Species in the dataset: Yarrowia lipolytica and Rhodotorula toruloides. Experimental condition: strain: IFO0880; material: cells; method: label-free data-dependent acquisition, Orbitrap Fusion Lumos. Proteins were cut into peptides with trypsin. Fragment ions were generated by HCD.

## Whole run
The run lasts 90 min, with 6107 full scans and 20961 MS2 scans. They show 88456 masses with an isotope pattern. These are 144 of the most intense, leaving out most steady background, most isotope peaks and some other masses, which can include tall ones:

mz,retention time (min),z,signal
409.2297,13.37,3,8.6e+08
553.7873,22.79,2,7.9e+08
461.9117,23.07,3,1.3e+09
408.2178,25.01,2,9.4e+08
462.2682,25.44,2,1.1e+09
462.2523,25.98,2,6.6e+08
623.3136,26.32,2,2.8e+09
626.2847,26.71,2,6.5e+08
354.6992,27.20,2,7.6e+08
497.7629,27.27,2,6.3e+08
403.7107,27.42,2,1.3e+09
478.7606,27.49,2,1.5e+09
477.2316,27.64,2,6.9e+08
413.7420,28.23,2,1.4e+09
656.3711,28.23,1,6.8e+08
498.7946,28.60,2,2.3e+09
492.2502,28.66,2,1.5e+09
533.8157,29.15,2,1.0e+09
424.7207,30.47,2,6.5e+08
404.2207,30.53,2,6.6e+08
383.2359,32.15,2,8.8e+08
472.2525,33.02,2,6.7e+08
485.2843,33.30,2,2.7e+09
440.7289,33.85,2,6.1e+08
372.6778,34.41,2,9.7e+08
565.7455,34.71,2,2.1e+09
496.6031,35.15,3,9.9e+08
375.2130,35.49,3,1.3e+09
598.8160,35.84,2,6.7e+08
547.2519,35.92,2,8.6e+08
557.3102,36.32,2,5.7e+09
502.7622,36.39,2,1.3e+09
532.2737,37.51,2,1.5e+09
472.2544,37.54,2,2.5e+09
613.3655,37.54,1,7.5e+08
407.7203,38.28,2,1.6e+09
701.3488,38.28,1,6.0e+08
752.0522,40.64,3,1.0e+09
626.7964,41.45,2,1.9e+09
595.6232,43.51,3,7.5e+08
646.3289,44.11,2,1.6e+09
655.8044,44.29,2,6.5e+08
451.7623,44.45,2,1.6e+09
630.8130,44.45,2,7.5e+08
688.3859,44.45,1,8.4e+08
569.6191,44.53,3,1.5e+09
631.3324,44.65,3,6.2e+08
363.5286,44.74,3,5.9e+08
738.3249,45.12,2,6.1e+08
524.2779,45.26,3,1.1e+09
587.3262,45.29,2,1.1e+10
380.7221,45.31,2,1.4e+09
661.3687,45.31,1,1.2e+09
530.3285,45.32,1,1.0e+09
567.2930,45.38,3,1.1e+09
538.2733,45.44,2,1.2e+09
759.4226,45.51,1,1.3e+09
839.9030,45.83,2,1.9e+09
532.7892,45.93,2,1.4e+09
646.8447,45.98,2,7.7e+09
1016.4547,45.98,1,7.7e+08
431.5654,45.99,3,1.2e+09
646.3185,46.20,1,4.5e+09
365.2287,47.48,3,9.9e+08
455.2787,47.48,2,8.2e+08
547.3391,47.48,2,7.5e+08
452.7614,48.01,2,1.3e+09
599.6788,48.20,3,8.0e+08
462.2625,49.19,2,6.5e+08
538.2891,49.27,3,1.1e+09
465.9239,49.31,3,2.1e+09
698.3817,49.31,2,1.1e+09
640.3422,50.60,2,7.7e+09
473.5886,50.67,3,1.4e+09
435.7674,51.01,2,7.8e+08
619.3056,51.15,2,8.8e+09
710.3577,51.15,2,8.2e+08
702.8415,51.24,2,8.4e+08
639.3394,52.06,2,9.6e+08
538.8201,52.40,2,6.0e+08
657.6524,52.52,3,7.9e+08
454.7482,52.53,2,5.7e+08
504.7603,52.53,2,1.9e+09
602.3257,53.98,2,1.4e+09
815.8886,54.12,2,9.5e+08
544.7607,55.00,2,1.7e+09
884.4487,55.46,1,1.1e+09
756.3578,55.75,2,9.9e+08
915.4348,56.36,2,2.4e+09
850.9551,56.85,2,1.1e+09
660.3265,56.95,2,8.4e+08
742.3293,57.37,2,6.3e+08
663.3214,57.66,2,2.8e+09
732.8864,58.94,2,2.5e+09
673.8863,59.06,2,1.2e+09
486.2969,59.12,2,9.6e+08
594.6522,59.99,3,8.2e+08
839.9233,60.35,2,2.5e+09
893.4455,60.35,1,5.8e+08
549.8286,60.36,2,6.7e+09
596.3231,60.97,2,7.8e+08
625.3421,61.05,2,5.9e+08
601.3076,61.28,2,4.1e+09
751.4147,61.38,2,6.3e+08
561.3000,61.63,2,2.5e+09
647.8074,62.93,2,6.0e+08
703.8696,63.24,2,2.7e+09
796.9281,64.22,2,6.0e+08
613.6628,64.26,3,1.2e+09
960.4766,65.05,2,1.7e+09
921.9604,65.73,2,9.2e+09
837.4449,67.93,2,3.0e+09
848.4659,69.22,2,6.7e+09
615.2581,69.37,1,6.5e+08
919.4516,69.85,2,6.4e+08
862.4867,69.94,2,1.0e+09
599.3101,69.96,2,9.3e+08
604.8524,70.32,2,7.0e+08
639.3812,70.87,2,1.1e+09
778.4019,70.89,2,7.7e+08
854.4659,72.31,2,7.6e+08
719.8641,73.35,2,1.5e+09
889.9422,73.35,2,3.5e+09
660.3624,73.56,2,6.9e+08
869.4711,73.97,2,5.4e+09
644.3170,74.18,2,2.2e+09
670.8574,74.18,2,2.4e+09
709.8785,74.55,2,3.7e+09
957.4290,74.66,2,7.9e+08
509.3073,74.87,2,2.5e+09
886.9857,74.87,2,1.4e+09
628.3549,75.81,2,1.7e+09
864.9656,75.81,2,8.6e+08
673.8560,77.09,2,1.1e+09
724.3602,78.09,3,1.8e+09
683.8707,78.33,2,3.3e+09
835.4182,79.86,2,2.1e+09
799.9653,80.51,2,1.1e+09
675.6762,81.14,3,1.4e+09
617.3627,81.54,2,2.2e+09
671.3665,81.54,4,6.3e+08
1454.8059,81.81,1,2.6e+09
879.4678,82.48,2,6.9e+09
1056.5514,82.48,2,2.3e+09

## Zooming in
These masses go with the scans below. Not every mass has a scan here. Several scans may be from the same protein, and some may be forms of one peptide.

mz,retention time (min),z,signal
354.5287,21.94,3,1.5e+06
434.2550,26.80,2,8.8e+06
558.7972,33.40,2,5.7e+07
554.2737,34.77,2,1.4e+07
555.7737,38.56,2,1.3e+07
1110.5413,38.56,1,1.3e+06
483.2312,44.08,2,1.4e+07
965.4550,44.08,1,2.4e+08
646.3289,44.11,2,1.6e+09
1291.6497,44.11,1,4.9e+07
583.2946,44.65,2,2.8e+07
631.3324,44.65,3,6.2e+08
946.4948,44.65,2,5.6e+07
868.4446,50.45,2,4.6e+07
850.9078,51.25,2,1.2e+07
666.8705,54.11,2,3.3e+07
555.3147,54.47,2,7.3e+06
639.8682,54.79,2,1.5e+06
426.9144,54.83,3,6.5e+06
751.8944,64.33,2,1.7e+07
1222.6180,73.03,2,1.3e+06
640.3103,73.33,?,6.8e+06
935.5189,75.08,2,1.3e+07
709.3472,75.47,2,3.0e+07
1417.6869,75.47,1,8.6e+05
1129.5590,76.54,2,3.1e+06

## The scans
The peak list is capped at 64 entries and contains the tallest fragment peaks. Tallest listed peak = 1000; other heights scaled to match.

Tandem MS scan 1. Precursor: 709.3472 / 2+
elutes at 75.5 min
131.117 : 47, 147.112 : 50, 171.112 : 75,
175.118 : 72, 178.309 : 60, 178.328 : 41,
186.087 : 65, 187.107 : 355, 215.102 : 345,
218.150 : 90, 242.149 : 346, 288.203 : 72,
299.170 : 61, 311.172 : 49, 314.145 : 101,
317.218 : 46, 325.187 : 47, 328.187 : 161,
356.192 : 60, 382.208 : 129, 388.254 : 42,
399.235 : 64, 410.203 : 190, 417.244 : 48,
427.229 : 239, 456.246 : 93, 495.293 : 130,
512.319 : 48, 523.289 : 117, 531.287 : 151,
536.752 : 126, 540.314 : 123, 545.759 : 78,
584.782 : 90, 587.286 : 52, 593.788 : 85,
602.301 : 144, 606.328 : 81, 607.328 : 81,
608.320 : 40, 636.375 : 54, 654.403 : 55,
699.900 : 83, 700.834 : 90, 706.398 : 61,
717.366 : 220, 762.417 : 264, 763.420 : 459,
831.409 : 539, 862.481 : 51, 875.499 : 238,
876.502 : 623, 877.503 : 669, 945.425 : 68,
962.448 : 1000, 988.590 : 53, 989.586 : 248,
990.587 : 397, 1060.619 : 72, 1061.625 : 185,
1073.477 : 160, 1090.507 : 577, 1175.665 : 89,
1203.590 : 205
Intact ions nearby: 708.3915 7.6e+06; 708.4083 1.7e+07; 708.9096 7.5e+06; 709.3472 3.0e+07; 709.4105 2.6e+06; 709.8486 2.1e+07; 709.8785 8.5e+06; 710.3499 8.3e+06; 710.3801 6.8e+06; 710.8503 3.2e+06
Fragment assignments: 175.118 y1 +R | 288.203 y2 +L | 417.244 y3 +E | 531.287 y4 +N | 717.366 y5 +W | 831.409 y6 +N | 962.448 y7 +M | 1090.507 y8 +Q | 545.759 y8++ | 1203.590 y9 +L | 602.301 y9++ | 215.102 b2 +DV | 328.187 b3 +L | 456.246 b4 +Q | 587.286 b5 +M | 399.235 y3-H2O | 945.425 y7-NH3 | 1073.477 y8-NH3 | 536.752 y8-H2O++ | 593.788 y9-NH3++ | 187.107 a2 | 700.834 prec-NH3++
Candidate: DVLQMNWNELR 0.99
Probably mixed in: LGANAILGVSMAVAK, 2+, precursor 707.91. Ions: 147.112 y1 | 171.112 b2 | 218.150 y2 | 242.149 b3 | 317.218 y3 | 356.192 b4 | 388.254 y4 | 427.229 b5 | 540.314 b6 | 606.328 y6 | 762.417 y8 | 875.499 y9 | 988.590 y10

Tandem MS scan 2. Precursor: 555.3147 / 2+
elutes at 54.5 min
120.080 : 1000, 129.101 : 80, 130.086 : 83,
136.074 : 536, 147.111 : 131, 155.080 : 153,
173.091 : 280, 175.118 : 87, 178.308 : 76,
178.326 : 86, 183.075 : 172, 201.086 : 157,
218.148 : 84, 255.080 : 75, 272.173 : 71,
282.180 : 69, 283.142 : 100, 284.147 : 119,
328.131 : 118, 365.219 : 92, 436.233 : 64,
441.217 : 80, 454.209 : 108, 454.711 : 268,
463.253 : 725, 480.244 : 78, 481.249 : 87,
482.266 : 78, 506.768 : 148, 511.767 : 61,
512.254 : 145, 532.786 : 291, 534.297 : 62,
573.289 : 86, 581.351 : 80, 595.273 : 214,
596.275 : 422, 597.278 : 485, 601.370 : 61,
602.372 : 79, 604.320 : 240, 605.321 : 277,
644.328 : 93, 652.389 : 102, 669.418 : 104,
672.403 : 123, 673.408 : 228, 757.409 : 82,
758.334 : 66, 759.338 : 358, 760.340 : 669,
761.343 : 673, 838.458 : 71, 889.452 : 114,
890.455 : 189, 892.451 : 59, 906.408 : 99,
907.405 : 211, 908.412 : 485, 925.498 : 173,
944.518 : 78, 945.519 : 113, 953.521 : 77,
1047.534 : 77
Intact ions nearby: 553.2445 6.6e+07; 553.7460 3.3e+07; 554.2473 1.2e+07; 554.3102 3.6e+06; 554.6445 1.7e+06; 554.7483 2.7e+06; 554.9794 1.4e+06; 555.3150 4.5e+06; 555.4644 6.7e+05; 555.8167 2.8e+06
Fragment assignments: 175.118 y1 +R | 272.173 y2 +P | 669.418 y6 | 328.131 b2 +C(+125.05)V | 441.217 b3 +I | 512.254 b4 +A | 838.458 b7 +VAR | 581.351 y5-NH3 | 652.389 y6-NH3
Candidate: C(+125.05)VIAVARPR 0.70; alternatively none of these 0.30

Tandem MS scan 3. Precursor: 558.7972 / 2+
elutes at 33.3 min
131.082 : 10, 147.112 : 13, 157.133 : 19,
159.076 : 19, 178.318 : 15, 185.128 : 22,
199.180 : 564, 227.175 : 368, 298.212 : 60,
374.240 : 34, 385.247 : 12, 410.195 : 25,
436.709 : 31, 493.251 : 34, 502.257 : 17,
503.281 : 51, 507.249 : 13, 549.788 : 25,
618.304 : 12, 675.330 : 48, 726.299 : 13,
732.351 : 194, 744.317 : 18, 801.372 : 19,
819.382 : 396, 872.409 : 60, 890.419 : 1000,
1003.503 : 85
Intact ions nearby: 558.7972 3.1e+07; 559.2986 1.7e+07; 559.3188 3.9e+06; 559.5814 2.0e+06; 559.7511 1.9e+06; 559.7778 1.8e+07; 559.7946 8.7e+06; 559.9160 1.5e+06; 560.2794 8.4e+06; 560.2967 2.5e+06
Fragment assignments: 147.112 y1 +K | 374.240 y4 +GGI | 503.281 y5 +E | 618.304 y6 +D | 675.330 y7 +G | 732.351 y8 +G | 819.382 y9 +S | 410.195 y9++ | 890.419 y10 +A | 1003.503 y11 +L | 502.257 y11++ | 227.175 b2 +LL | 298.212 b3 +A | 385.247 b4 +S | 801.372 y9-H2O | 872.409 y10-H2O | 436.709 y10-H2O++ | 493.251 y11-H2O++ | 199.180 a2 | 549.788 prec-H2O++ | 131.082 int AS-CO | 157.133 int LA-CO | 159.076 int AS | 185.128 int LA
Candidate: LLASGGDEGGIK 0.99

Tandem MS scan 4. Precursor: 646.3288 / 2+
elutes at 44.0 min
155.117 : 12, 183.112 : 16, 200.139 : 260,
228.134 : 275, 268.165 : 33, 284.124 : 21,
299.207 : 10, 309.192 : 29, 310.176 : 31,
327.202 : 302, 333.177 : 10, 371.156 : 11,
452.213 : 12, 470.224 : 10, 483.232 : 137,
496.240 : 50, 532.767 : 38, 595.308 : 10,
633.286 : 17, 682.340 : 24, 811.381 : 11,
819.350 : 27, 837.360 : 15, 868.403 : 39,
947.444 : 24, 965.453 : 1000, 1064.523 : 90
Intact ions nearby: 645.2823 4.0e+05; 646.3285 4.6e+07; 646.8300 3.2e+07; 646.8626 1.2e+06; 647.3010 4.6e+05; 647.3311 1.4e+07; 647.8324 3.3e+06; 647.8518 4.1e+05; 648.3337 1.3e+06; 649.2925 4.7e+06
Fragment assignments: 333.177 y3 +GEK | 496.240 y4 +Y | 595.308 y5 +V | 682.340 y6 +S | 811.381 y7 +E | 868.403 y8 +G | 965.453 y9 +P | 483.232 y9++ | 1064.523 y10 +V | 532.767 y10++ | 228.134 b2 +NL | 327.202 b3 +V | 947.444 y9-H2O | 309.192 b3-H2O | 310.176 b3-NH3 | 200.139 a2 | 299.207 a3 | 284.124 int PGE | 371.156 int PGES | 470.224 int PGESV | 633.286 int PGESVY
Candidate: NLVPGESVYGEK 0.99

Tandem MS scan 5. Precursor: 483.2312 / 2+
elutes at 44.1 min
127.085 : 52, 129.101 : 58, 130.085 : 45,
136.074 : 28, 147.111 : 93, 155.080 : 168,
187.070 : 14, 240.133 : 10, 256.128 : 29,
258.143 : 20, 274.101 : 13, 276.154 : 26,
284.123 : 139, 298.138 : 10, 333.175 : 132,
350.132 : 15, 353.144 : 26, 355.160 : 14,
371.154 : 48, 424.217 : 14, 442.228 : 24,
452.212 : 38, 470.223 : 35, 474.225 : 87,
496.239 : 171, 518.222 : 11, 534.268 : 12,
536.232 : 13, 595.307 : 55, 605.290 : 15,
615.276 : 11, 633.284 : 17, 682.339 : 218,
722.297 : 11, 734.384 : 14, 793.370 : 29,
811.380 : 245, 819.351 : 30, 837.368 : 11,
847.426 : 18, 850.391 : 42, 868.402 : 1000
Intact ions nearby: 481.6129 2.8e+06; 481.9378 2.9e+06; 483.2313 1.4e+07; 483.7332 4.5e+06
Compared with scan 4, the neutral mass is about 326.20 Da lighter. The two peak together, so the shorter may have broken off the longer in the ion source. The peaks in common include scan 4's y3, y4, y5, y6, y7 and y8.
Fragment assignments: 147.111 y1 +K | 276.154 y2 +E | 333.175 y3 +G | 496.239 y4 +Y | 595.307 y5 +V | 682.339 y6 +S | 811.380 y7 +E | 868.402 y8 +G | 155.080 b2 +PG | 284.123 b3 +E | 371.154 b4 +S | 470.223 b5 +V | 633.284 b6 +Y | 819.351 b8 +GE | 129.101 y1-H2O | 130.085 y1-NH3 | 258.143 y2-H2O | 793.370 y7-H2O | 850.391 y8-H2O | 353.144 b4-H2O | 452.212 b5-H2O | 615.276 b6-H2O | 127.085 a2 | 256.128 a3 | 442.228 a5 | 605.290 a6 | 474.225 prec-H2O++ | 187.070 int GE | 274.101 int GES | 350.132 int YGE | 136.074 imm(Y)
Candidate: PGESVYGEK 0.99

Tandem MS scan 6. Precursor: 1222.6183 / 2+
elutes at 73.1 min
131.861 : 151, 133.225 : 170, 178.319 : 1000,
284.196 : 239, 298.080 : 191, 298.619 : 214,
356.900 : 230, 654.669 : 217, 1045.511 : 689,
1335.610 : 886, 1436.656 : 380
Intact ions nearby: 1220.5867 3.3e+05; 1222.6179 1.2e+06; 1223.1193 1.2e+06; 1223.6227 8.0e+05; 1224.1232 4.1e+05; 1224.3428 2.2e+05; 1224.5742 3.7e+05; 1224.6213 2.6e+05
Fragment assignments: 1335.610 y12 | 1436.656 y13 +T | 1045.511 y19++ | 284.196 b3 +LIG
Candidate: LIGAPTIQDVTPEM(+15.99)IDTSGLSNR 0.60; alternatively none of these 0.40

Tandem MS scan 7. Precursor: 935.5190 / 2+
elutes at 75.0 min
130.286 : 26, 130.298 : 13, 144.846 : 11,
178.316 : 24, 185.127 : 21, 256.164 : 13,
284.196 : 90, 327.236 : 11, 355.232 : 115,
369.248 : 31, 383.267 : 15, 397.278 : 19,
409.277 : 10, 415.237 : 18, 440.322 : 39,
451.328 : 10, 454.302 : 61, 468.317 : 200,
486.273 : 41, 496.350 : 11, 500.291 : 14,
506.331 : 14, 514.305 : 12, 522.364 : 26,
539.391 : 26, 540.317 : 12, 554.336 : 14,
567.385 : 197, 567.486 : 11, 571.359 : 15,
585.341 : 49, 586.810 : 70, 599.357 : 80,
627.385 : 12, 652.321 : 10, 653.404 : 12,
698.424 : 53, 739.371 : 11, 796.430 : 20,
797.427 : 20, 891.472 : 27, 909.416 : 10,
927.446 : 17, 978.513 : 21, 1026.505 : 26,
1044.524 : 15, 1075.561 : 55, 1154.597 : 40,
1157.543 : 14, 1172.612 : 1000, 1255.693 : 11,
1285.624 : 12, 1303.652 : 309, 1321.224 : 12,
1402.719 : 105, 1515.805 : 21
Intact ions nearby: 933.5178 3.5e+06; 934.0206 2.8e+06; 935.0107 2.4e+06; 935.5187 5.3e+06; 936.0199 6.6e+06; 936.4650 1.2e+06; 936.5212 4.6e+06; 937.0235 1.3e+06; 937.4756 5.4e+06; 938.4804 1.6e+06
Fragment assignments: 891.472 y9 | 978.513 y10 +S | 1075.561 y11 +P | 1172.612 y12 +P | 586.810 y12++ | 1303.652 y13 +M | 1402.719 y14 +V | 1515.805 y15 +L | 185.127 b2 +AL | 284.196 b3 +V | 355.232 b4 +A | 468.317 b5 +L | 567.385 b6 +V | 698.424 b7 +M | 1154.597 y12-H2O | 327.236 a4 | 440.322 a5 | 539.391 a6 | 383.267 int VALV | 397.278 int LVAL | 415.237 int ALVM
Candidate: ALVALVMPPSPTSTASTVK 0.99

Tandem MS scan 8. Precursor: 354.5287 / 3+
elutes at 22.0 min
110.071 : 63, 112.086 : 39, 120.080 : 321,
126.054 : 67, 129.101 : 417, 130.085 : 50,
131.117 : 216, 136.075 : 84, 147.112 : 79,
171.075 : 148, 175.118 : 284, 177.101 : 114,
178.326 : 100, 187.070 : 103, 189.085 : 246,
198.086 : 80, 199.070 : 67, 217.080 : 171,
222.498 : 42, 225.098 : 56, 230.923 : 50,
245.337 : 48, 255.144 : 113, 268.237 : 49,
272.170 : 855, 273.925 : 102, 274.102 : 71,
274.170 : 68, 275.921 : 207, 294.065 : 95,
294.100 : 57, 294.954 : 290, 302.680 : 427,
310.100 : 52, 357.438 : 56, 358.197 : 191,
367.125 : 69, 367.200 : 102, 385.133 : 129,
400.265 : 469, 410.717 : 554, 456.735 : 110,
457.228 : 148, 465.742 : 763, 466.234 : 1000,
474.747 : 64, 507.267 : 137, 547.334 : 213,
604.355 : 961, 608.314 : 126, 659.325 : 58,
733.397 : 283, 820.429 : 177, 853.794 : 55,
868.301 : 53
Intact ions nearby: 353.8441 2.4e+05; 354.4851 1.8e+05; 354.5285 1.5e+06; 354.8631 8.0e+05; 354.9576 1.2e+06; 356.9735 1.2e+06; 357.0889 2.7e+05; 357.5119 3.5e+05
Fragment assignments: 175.118 y1 +R | 272.170 y2 +P | 400.265 y3 +K | 547.334 y4 +F | 274.170 y4++ | 604.355 y5 +G | 302.680 y5++ | 733.397 y6 +E | 367.200 y6++ | 820.429 y7 +S | 410.717 y7++ | 474.747 y8++ +Q | 255.144 y2-NH3 | 358.197 y6-H2O++ | 465.742 y8-H2O++ | 466.234 y8-NH3++ | 187.070 int EG | 189.085 int SE-CO | 199.070 int SE-H2O | 217.080 int SE | 274.102 int SEG | 112.086 imm(R-NH3) | 120.080 imm(F)
Candidate: LQSEGFKPR 0.99

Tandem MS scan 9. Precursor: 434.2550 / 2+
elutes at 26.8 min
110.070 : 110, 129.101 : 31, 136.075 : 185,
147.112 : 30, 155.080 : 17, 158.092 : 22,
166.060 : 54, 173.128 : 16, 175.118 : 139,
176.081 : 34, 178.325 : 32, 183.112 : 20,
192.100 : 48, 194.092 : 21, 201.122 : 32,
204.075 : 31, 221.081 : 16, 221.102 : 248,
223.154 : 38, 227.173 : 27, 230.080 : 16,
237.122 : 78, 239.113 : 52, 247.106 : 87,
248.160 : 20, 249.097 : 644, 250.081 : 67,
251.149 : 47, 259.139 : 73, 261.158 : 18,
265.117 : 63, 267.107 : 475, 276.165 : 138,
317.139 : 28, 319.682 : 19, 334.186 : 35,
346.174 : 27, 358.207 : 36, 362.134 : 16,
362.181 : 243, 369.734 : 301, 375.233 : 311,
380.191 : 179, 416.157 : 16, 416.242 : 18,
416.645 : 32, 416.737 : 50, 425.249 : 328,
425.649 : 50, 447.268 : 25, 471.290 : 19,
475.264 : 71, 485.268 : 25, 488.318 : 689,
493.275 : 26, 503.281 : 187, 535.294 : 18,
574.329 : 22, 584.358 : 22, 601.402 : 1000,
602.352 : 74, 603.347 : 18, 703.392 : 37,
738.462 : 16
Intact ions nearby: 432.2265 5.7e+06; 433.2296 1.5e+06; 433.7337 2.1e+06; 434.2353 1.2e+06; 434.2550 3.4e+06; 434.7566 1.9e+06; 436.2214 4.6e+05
Fragment assignments: 175.118 y1 +R | 276.165 y2 +T | 375.233 y3 +V | 488.318 y4 +L | 601.402 y5 +L | 738.462 y6 +H | 369.734 y6++ | 267.107 b2 +EH | 380.191 b3 +L | 493.275 b4 +L | 158.092 y1-NH3 | 259.139 y2-NH3 | 358.207 y3-NH3 | 471.290 y4-NH3 | 249.097 b2-H2O | 362.181 b3-H2O | 475.264 b4-H2O | 574.329 b5-H2O | 239.113 a2 | 425.249 prec-H2O++ | 173.128 int VT-CO | 183.112 int VT-H2O | 201.122 int VT | 223.154 int HL-CO | 227.173 int LL | 251.149 int HL | 110.070 imm(H)
Candidate: EHLLVTR 0.99

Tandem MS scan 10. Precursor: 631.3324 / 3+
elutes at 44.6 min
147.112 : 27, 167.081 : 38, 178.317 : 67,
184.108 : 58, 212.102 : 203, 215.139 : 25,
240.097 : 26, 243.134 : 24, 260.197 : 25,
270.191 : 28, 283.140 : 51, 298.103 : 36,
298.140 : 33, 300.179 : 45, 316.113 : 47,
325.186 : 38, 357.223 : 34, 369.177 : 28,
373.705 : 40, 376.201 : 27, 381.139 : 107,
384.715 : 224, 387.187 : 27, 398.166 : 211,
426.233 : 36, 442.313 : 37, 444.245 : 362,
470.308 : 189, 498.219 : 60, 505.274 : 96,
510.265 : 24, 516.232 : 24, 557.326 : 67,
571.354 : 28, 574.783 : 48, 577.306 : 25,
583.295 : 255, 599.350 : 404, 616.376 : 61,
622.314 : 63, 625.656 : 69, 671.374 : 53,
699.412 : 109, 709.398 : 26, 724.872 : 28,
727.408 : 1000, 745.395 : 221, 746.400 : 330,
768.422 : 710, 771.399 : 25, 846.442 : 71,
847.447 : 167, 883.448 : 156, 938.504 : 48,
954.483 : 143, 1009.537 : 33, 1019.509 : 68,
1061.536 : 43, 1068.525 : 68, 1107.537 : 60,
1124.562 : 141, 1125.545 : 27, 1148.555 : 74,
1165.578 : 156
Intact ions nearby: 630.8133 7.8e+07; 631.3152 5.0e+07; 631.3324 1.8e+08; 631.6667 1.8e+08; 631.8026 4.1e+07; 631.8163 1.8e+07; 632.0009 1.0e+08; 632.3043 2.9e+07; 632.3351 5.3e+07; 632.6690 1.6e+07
Fragment assignments: 147.112 y1 +K | 444.245 y4 +PAE | 557.326 y5 +L | 671.374 y6 +N | 768.422 y7 +P | 384.715 y7++ | 883.448 y8 +D | 954.483 y9 +A | 1068.525 y10 +N | 1165.578 y11 +P | 583.295 y11++ | 270.191 b2 +RI | 357.223 b3 +S | 470.308 b4 +I | 599.350 b5 +E | 300.179 b5++ | 727.408 b6 +Q | 938.504 b8 +PN | 1009.537 b9 +A | 505.274 b9++ | 1124.562 b10 +D | 724.872 b13++ +PNL | 426.233 y4-H2O | 376.201 y7-NH3++ | 1148.555 y11-NH3 | 574.783 y11-NH3++ | 709.398 b6-H2O | 1107.537 b10-NH3 | 442.313 a4 | 571.354 a5 | 699.412 a6 | 625.656 prec-NH3+++ | 184.108 int PN-CO | 212.102 int PN | 215.139 int IE-CO | 243.134 int IE | 283.140 int PNA | 298.140 int PAE | 325.186 int PNL | 398.166 int PNAD | 622.314 int PNLPAE
Candidate: RISIEQPNADPNLPAEK 0.99
Probably mixed in: EADVTPAGFTPR, 2+, precursor 630.81. Ions: 316.113 b3 | 516.232 b5 | 577.306 y5 | 745.395 y7 | 846.442 y8

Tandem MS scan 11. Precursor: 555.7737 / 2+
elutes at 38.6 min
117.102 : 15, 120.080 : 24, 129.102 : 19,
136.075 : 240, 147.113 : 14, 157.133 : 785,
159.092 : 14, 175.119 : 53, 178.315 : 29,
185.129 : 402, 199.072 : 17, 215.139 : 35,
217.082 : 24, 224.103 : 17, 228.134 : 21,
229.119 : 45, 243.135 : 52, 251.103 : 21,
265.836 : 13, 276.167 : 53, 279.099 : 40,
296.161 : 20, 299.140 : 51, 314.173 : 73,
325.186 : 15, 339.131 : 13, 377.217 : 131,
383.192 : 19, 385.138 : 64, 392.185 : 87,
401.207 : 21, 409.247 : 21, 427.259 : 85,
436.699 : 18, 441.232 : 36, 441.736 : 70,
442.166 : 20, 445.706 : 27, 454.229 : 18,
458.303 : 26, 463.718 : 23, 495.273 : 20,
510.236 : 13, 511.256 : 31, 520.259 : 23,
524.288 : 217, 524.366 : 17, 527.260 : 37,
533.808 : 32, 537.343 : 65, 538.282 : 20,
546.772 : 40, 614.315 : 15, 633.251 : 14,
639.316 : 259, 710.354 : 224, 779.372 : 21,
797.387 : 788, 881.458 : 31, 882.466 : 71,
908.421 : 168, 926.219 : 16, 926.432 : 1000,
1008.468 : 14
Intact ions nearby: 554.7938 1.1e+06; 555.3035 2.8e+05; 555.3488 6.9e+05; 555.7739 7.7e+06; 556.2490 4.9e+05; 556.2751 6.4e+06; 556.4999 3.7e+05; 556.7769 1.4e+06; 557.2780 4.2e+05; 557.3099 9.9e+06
Fragment assignments: 175.119 y1 +R | 276.167 y2 +T | 377.217 y3 +T | 524.288 y4 +F | 639.316 y5 +D | 710.354 y6 +A | 797.387 y7 +S | 926.432 y8 +E | 463.718 y8++ | 520.259 y9++ +L | 185.129 b2 +AL | 314.173 b3 +E | 401.207 b4 +S | 779.372 y7-H2O | 908.421 y8-H2O | 511.256 y9-H2O++ | 296.161 b3-H2O | 383.192 b4-H2O | 454.229 b5-H2O | 157.133 a2 | 546.772 prec-H2O++ | 199.072 int ES-H2O | 215.139 int LE-CO | 217.082 int ES | 243.135 int LE | 120.080 imm(F)
Candidate: ALESADFTTR 0.99

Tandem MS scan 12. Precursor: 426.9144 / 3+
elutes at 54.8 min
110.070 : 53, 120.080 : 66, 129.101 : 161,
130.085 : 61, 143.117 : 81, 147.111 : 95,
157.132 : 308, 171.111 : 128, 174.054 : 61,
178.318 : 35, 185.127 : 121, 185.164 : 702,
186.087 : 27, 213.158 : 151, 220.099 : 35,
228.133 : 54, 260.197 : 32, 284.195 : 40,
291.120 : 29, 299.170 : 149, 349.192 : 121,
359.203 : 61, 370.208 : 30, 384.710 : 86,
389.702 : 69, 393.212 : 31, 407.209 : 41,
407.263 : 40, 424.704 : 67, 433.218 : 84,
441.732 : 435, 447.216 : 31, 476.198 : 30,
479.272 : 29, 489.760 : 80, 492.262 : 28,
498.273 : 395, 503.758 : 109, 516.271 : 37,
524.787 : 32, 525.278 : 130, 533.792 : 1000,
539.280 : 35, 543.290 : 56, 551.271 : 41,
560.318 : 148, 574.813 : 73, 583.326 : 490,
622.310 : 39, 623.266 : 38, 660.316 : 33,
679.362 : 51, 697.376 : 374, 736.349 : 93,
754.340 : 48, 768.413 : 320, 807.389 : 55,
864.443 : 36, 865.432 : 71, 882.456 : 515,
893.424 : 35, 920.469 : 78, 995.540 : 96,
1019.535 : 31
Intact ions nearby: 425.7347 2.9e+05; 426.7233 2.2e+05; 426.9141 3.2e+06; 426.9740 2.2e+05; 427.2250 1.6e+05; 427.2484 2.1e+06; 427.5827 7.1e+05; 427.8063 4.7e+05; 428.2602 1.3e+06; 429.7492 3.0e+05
Fragment assignments: 147.111 y1 +K | 260.197 y2 +L | 407.263 y3 +F | 560.318 y4 +H(+15.99) | 697.376 y5 +H | 349.192 y5++ | 768.413 y6 +A | 384.710 y6++ | 882.456 y7 +N | 441.732 y7++ | 995.540 y8 +L | 498.273 y8++ | 533.792 y9++ +A | 583.326 y10++ +V | 213.158 b2 +IV | 284.195 b3 +A | 1019.535 b9 | 129.101 y1-H2O | 130.085 y1-NH3 | 543.290 y4-NH3 | 865.432 y7-NH3 | 433.218 y7-NH3++ | 489.760 y8-NH3++ | 525.278 y9-NH3++ | 574.813 y10-NH3++ | 185.164 a2 | 143.117 int VA-CO | 157.132 int AL-CO | 171.111 int VA | 185.127 int AL | 186.087 int NA | 228.133 int LN | 291.120 int HH(+15.99) | 299.170 int ALN | 370.208 int ALNA | 476.198 int NAHH(+15.99) | 551.271 int HH(+15.99)FL | 110.070 imm(H) | 120.080 imm(F)
Candidate: IVALNAHH(+15.99)FLK 0.90

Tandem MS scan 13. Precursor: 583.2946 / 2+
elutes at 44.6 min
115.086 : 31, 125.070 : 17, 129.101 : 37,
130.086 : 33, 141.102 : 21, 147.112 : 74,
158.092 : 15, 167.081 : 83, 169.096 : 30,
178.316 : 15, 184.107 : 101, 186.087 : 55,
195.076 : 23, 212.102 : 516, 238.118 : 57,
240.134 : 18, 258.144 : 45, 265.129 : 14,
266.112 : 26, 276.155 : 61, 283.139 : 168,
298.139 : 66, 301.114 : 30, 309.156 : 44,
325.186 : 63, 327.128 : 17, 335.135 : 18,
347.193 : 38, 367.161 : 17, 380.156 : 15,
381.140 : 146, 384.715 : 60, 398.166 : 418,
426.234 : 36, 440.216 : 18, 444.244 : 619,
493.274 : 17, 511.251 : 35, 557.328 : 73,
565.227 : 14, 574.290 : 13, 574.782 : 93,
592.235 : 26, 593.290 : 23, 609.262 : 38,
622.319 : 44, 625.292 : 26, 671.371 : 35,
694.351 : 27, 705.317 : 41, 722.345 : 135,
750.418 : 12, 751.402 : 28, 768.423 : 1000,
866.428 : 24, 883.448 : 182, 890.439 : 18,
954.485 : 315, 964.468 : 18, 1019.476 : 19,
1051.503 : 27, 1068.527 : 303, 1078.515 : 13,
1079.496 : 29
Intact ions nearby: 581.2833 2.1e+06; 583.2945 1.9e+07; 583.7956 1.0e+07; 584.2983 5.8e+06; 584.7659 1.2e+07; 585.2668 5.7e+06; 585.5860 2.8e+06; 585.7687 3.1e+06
Against scan 10, this peptide measures about 726.40 Da lighter. The two peak together, so the shorter may have broken off the longer in the ion source. Recurring here: that scan's y4, y5, y6, y7, y7++, y8, y9 and y10. Shifted by that mass: scan 10's b8 to 212.102 (b2 here), b9 to 283.139 (b3 here), b10 to 398.166 (b4 here).
Fragment assignments: 147.112 y1 +K | 276.155 y2 +E | 347.193 y3 +A | 444.244 y4 +P | 557.328 y5 +L | 671.371 y6 +N | 768.423 y7 +P | 384.715 y7++ | 883.448 y8 +D | 954.485 y9 +A | 1068.527 y10 +N | 212.102 b2 +PN | 283.139 b3 +A | 398.166 b4 +D | 609.262 b6 +PN | 722.345 b7 +L | 890.439 b9 +PA | 1019.476 b10 +E | 129.101 y1-H2O | 130.086 y1-NH3 | 258.144 y2-H2O | 426.234 y4-H2O | 750.418 y7-H2O | 751.402 y7-NH3 | 866.428 y8-NH3 | 1051.503 y10-NH3 | 195.076 b2-NH3 | 265.129 b3-H2O | 266.112 b3-NH3 | 380.156 b4-H2O | 381.140 b4-NH3 | 592.235 b6-NH3 | 705.317 b7-NH3 | 184.107 a2 | 694.351 a7 | 574.290 prec-H2O++ | 574.782 prec-NH3++ | 141.102 int PA-CO | 158.092 int NA-CO | 169.096 int PA | 186.087 int NA | 298.139 int PAE | 301.114 int NAD | 325.186 int PNL | 327.128 int DPN | 440.216 int DPNL | 493.274 int PNLPA | 622.319 int PNLPAE
Candidate: PNADPNLPAEK 0.99

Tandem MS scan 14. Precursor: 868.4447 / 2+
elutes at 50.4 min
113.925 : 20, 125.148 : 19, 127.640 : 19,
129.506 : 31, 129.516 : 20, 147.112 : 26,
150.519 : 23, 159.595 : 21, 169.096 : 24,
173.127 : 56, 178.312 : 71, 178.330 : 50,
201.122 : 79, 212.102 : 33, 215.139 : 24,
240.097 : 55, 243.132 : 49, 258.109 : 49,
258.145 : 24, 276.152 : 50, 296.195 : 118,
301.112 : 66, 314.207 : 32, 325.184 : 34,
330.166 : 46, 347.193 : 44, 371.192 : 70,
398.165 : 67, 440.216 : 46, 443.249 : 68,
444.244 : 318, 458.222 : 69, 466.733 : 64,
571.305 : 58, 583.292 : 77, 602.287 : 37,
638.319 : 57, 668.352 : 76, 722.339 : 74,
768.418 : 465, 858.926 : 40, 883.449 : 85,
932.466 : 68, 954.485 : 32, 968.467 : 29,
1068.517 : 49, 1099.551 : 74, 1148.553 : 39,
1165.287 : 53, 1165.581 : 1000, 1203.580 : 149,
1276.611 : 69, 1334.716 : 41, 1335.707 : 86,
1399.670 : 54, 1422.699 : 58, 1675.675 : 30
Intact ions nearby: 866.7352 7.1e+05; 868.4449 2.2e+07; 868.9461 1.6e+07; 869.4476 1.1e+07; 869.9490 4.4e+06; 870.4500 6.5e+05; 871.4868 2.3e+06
Relative to scan 10, the neutral mass is about 156.10 Da lighter. Recurring here: that scan's y1, y4, y7, y8, y9, y10, y11 and y11++. Shifted by that mass: scan 10's b3 to 201.122 (b2 here), b4 to 314.207 (b3 here), b5 to 443.249 (b4 here), b6 to 571.305 (b5 here), b10 to 968.467 (b9 here).
Fragment assignments: 147.112 y1 +K | 276.152 y2 +E | 347.193 y3 +A | 444.244 y4 +P | 768.418 y7 +PNL | 883.449 y8 +D | 954.485 y9 +A | 1068.517 y10 +N | 1165.581 y11 +P | 583.292 y11++ | 1422.699 y13 +EQ | 201.122 b2 +IS | 314.207 b3 +I | 443.249 b4 +E | 571.305 b5 +Q | 668.352 b6 +P | 968.467 b9 +NAD | 258.145 y2-H2O | 330.166 y3-NH3 | 1148.553 y11-NH3 | 1276.611 y12-NH3 | 638.319 y12-H2O++ | 296.195 b3-H2O | 173.127 a2 | 169.096 int PA | 212.102 int PN | 215.139 int IE-CO | 240.097 int EQ-H2O | 243.132 int IE | 258.109 int EQ | 301.112 int NAD | 325.184 int PNL | 371.192 int IEQ | 398.165 int PNAD | 458.222 int SIEQ
Candidate: ISIEQPNADPNLPAEK 0.99

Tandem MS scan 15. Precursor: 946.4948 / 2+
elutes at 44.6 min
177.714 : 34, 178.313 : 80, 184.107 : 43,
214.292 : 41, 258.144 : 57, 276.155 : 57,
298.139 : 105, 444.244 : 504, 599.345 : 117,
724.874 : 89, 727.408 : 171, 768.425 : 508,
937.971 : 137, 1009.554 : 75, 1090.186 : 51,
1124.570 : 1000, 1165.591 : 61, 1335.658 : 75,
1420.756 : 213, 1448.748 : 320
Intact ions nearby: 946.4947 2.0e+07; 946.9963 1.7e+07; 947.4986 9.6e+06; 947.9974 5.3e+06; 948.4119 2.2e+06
Same neutral mass as scan 10, in a different charge state and at about the same time. Recurring here: that scan's b5, b6, b9, b10, b13++, y4, y7 and y11.
Fragment assignments: 276.155 y2 +EK | 444.244 y4 +PA | 768.425 y7 +PNL | 1165.591 y11 | 599.345 b5 | 727.408 b6 +Q | 1009.554 b9 +PNA | 1124.570 b10 +D | 1335.658 b12 +PN | 1448.748 b13 +L | 724.874 b13++ | 258.144 y2-H2O | 1420.756 a13 | 937.971 prec-NH3++ | 298.139 int PAE
Candidate: RISIEQPNADPNLPAEK 0.90

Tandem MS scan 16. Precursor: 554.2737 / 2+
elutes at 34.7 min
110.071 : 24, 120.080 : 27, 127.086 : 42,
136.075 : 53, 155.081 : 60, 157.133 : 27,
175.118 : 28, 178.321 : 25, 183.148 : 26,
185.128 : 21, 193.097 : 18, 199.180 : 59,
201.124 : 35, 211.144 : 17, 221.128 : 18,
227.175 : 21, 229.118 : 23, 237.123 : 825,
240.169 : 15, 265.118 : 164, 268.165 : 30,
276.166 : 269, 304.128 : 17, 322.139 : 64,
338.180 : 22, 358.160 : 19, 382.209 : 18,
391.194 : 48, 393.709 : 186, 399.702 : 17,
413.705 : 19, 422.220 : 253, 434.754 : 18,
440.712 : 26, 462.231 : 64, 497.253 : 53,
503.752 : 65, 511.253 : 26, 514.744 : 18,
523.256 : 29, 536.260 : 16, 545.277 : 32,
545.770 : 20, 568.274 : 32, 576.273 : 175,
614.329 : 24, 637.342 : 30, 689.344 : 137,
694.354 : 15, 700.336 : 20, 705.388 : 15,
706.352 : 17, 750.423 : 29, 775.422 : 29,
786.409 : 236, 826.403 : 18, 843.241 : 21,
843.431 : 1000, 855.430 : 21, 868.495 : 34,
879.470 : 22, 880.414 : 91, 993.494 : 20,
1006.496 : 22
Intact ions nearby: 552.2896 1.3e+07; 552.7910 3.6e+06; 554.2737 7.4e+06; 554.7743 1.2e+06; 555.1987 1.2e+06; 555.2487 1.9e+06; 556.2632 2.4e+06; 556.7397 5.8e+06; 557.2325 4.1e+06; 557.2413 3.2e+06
Fragment assignments: 175.118 y1 +R | 276.166 y2 +T | 391.194 y3 +D | 462.231 y4 +A | 576.273 y5 +N | 786.409 y7 +PL | 393.709 y7++ | 843.431 y8 +G | 422.220 y8++ | 1006.496 y9 +Y | 503.752 y9++ | 265.118 b2 +TY | 322.139 b3 +G | 826.403 y8-NH3 | 413.705 y8-NH3++ | 304.128 b3-H2O | 700.336 b7-NH3 | 237.123 a2 | 127.086 int GP-CO | 155.081 int GP | 183.148 int PL-CO | 211.144 int PL | 268.165 int GPL | 382.209 int GPLN | 511.253 int PLNAD | 136.075 imm(Y)
Candidate: TYGPLNADTR 0.99

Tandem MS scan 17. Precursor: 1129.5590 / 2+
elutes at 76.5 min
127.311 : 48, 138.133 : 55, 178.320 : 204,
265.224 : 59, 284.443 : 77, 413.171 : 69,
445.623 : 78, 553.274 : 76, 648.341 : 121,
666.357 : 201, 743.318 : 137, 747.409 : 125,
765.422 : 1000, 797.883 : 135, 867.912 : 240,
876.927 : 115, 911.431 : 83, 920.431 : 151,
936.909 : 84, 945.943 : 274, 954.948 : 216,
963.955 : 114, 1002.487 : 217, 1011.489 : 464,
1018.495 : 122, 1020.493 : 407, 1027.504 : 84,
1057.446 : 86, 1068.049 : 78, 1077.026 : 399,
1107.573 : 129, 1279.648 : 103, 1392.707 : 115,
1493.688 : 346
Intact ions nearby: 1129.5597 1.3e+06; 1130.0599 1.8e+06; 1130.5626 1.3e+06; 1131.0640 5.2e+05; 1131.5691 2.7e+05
Fragment assignments: no ion series assigned
Candidate: no reliable match

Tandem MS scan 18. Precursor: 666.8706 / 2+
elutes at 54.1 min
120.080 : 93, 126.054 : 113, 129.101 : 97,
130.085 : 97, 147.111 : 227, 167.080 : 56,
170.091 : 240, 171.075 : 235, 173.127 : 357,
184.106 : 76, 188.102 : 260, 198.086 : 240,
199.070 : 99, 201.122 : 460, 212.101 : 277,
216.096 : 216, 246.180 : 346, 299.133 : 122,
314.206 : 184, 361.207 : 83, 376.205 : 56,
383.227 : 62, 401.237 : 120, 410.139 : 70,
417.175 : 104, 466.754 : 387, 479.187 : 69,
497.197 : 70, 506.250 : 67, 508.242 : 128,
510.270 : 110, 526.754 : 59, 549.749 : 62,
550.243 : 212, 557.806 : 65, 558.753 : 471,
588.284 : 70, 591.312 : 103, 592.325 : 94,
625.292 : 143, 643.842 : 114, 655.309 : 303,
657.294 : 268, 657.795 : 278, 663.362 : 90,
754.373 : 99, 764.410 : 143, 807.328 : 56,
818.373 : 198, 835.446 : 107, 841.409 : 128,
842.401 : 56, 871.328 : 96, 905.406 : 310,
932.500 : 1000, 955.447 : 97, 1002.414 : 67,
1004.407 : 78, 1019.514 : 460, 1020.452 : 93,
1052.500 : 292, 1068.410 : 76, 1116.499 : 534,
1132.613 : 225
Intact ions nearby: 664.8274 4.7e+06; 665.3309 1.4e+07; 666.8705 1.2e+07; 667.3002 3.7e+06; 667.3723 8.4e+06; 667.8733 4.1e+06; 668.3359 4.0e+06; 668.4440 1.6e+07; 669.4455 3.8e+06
Fragment assignments: 147.111 y1 +K | 592.325 y6 | 663.362 y7 +A | 764.410 y8 +T | 835.446 y9 +A | 932.500 y10 +P | 466.754 y10++ | 510.270 y11++ +S | 1132.613 y12 +L | 201.122 b2 +SL | 314.206 b3 +L | 401.237 b4 +S | 129.101 y1-H2O | 130.085 y1-NH3 | 557.806 y12-H2O++ | 383.227 b4-H2O | 173.127 a2
Candidate: SLLSPATASASLSK 0.99

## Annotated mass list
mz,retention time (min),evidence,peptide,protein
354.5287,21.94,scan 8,LQSEGFKPR,rRNA 2'-O-methyltransferase fibrillarin (A0A511KQN1)
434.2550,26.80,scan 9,EHLLVTR,rRNA 2'-O-methyltransferase fibrillarin (A0A511KQN1)
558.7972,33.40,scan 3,LLASGGDEGGIK,Glutamate-rich WD repeat-containing protein 1 (A0A0K3CDG0)
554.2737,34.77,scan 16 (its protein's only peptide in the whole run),TYGPLNADTR,RNA-binding S4 domain-containing protein (A0A2T0A064) (rests on one peptide)
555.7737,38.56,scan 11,ALESADFTTR,BY PROTMAP: gi|342319140|gb|EGU11091.1| putative Clathrin-coated vesicle protein [Rhodotorula glutinis ATCC 204091] (A0A0K3C9Z6)
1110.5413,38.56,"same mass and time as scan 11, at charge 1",ALESADFTTR,BY PROTMAP: gi|342319140|gb|EGU11091.1| putative Clathrin-coated vesicle protein [Rhodotorula glutinis ATCC 204091] (A0A0K3C9Z6)
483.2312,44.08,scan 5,PGESVYGEK,rRNA 2'-O-methyltransferase fibrillarin (A0A511KQN1)
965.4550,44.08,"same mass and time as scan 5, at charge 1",PGESVYGEK,rRNA 2'-O-methyltransferase fibrillarin (A0A511KQN1)
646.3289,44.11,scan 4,NLVPGESVYGEK,rRNA 2'-O-methyltransferase fibrillarin (A0A511KQN1)
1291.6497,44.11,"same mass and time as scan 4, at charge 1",NLVPGESVYGEK,rRNA 2'-O-methyltransferase fibrillarin (A0A511KQN1)
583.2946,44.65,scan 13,PNADPNLPAEK,rRNA 2'-O-methyltransferase fibrillarin (A0A511KQN1)
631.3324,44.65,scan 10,RISIEQPNADPNLPAEK,rRNA 2'-O-methyltransferase fibrillarin (A0A511KQN1)
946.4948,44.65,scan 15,RISIEQPNADPNLPAEK,rRNA 2'-O-methyltransferase fibrillarin (A0A511KQN1)
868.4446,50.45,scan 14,ISIEQPNADPNLPAEK,rRNA 2'-O-methyltransferase fibrillarin (A0A511KQN1)
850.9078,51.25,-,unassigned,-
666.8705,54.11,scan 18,SLLSPATASASLSK,Glutamate-rich WD repeat-containing protein 1 (A0A0K3CDG0)
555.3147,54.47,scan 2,C(+125.05)VIAVARPR (uncertain),"BY PROTMAP: gi|472583782|gb|EMS21406.1| GATA transcription factor [Rhodosporidium toruloides NP11] gi|647402199|emb|CDR48480.1| RHTO0S18e00980g1_1 [Rhodosporidium toruloides] (A0A0K3CC29), if the peptide is right"
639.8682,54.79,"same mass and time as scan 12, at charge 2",IVALNAHH(+15.99)FLK,rRNA 2'-O-methyltransferase fibrillarin (A0A511KQN1)
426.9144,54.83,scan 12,IVALNAHH(+15.99)FLK,rRNA 2'-O-methyltransferase fibrillarin (A0A511KQN1)
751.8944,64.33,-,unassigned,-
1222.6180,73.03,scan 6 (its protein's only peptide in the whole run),LIGAPTIQDVTPEM(+15.99)IDTSGLSNR (uncertain),"L-lactate dehydrogenase (cytochrome) (A0A2T0A3V8), if the peptide is right (rests on one peptide)"
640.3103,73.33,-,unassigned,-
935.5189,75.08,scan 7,ALVALVMPPSPTSTASTVK,BY PROTMAP: gi|342319140|gb|EGU11091.1| putative Clathrin-coated vesicle protein [Rhodotorula glutinis ATCC 204091] (A0A0K3C9Z6)
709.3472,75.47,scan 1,DVLQMNWNELR,BY PROTMAP: gi|472583782|gb|EMS21406.1| GATA transcription factor [Rhodosporidium toruloides NP11] gi|647402199|emb|CDR48480.1| RHTO0S18e00980g1_1 [Rhodosporidium toruloides] (A0A0K3CC29)
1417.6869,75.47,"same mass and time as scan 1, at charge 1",DVLQMNWNELR,BY PROTMAP: gi|472583782|gb|EMS21406.1| GATA transcription factor [Rhodosporidium toruloides NP11] gi|647402199|emb|CDR48480.1| RHTO0S18e00980g1_1 [Rhodosporidium toruloides] (A0A0K3CC29)
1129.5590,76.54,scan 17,unassigned,-

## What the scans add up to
- Scans 3 and 18: 2 peptides of Glutamate-rich WD repeat-containing protein 1 (FGENESH: predicted gene_5.349, A0A0K3CDG0). These scans cover residues 241-254 and 376-387 of its 508 residues.
- Scans 4, 5, 8, 9, 10, 12, 13, 14 and 15: 8 peptides of rRNA 2'-O-methyltransferase fibrillarin (Rt10032_c24g6686, A0A511KQN1). These scans cover residues 118-153, 267-277 and 308-316 of its 342 residues.
- Scans 7 and 11: 2 peptides of BY PROTMAP: gi|342319140|gb|EGU11091.1| putative Clathrin-coated vesicle protein [Rhodotorula glutinis ATCC 204091] (FGENESH: predicted gene_3.5, A0A0K3C9Z6). These scans cover residues 925-943 and 1113-1122 of its 2945 residues.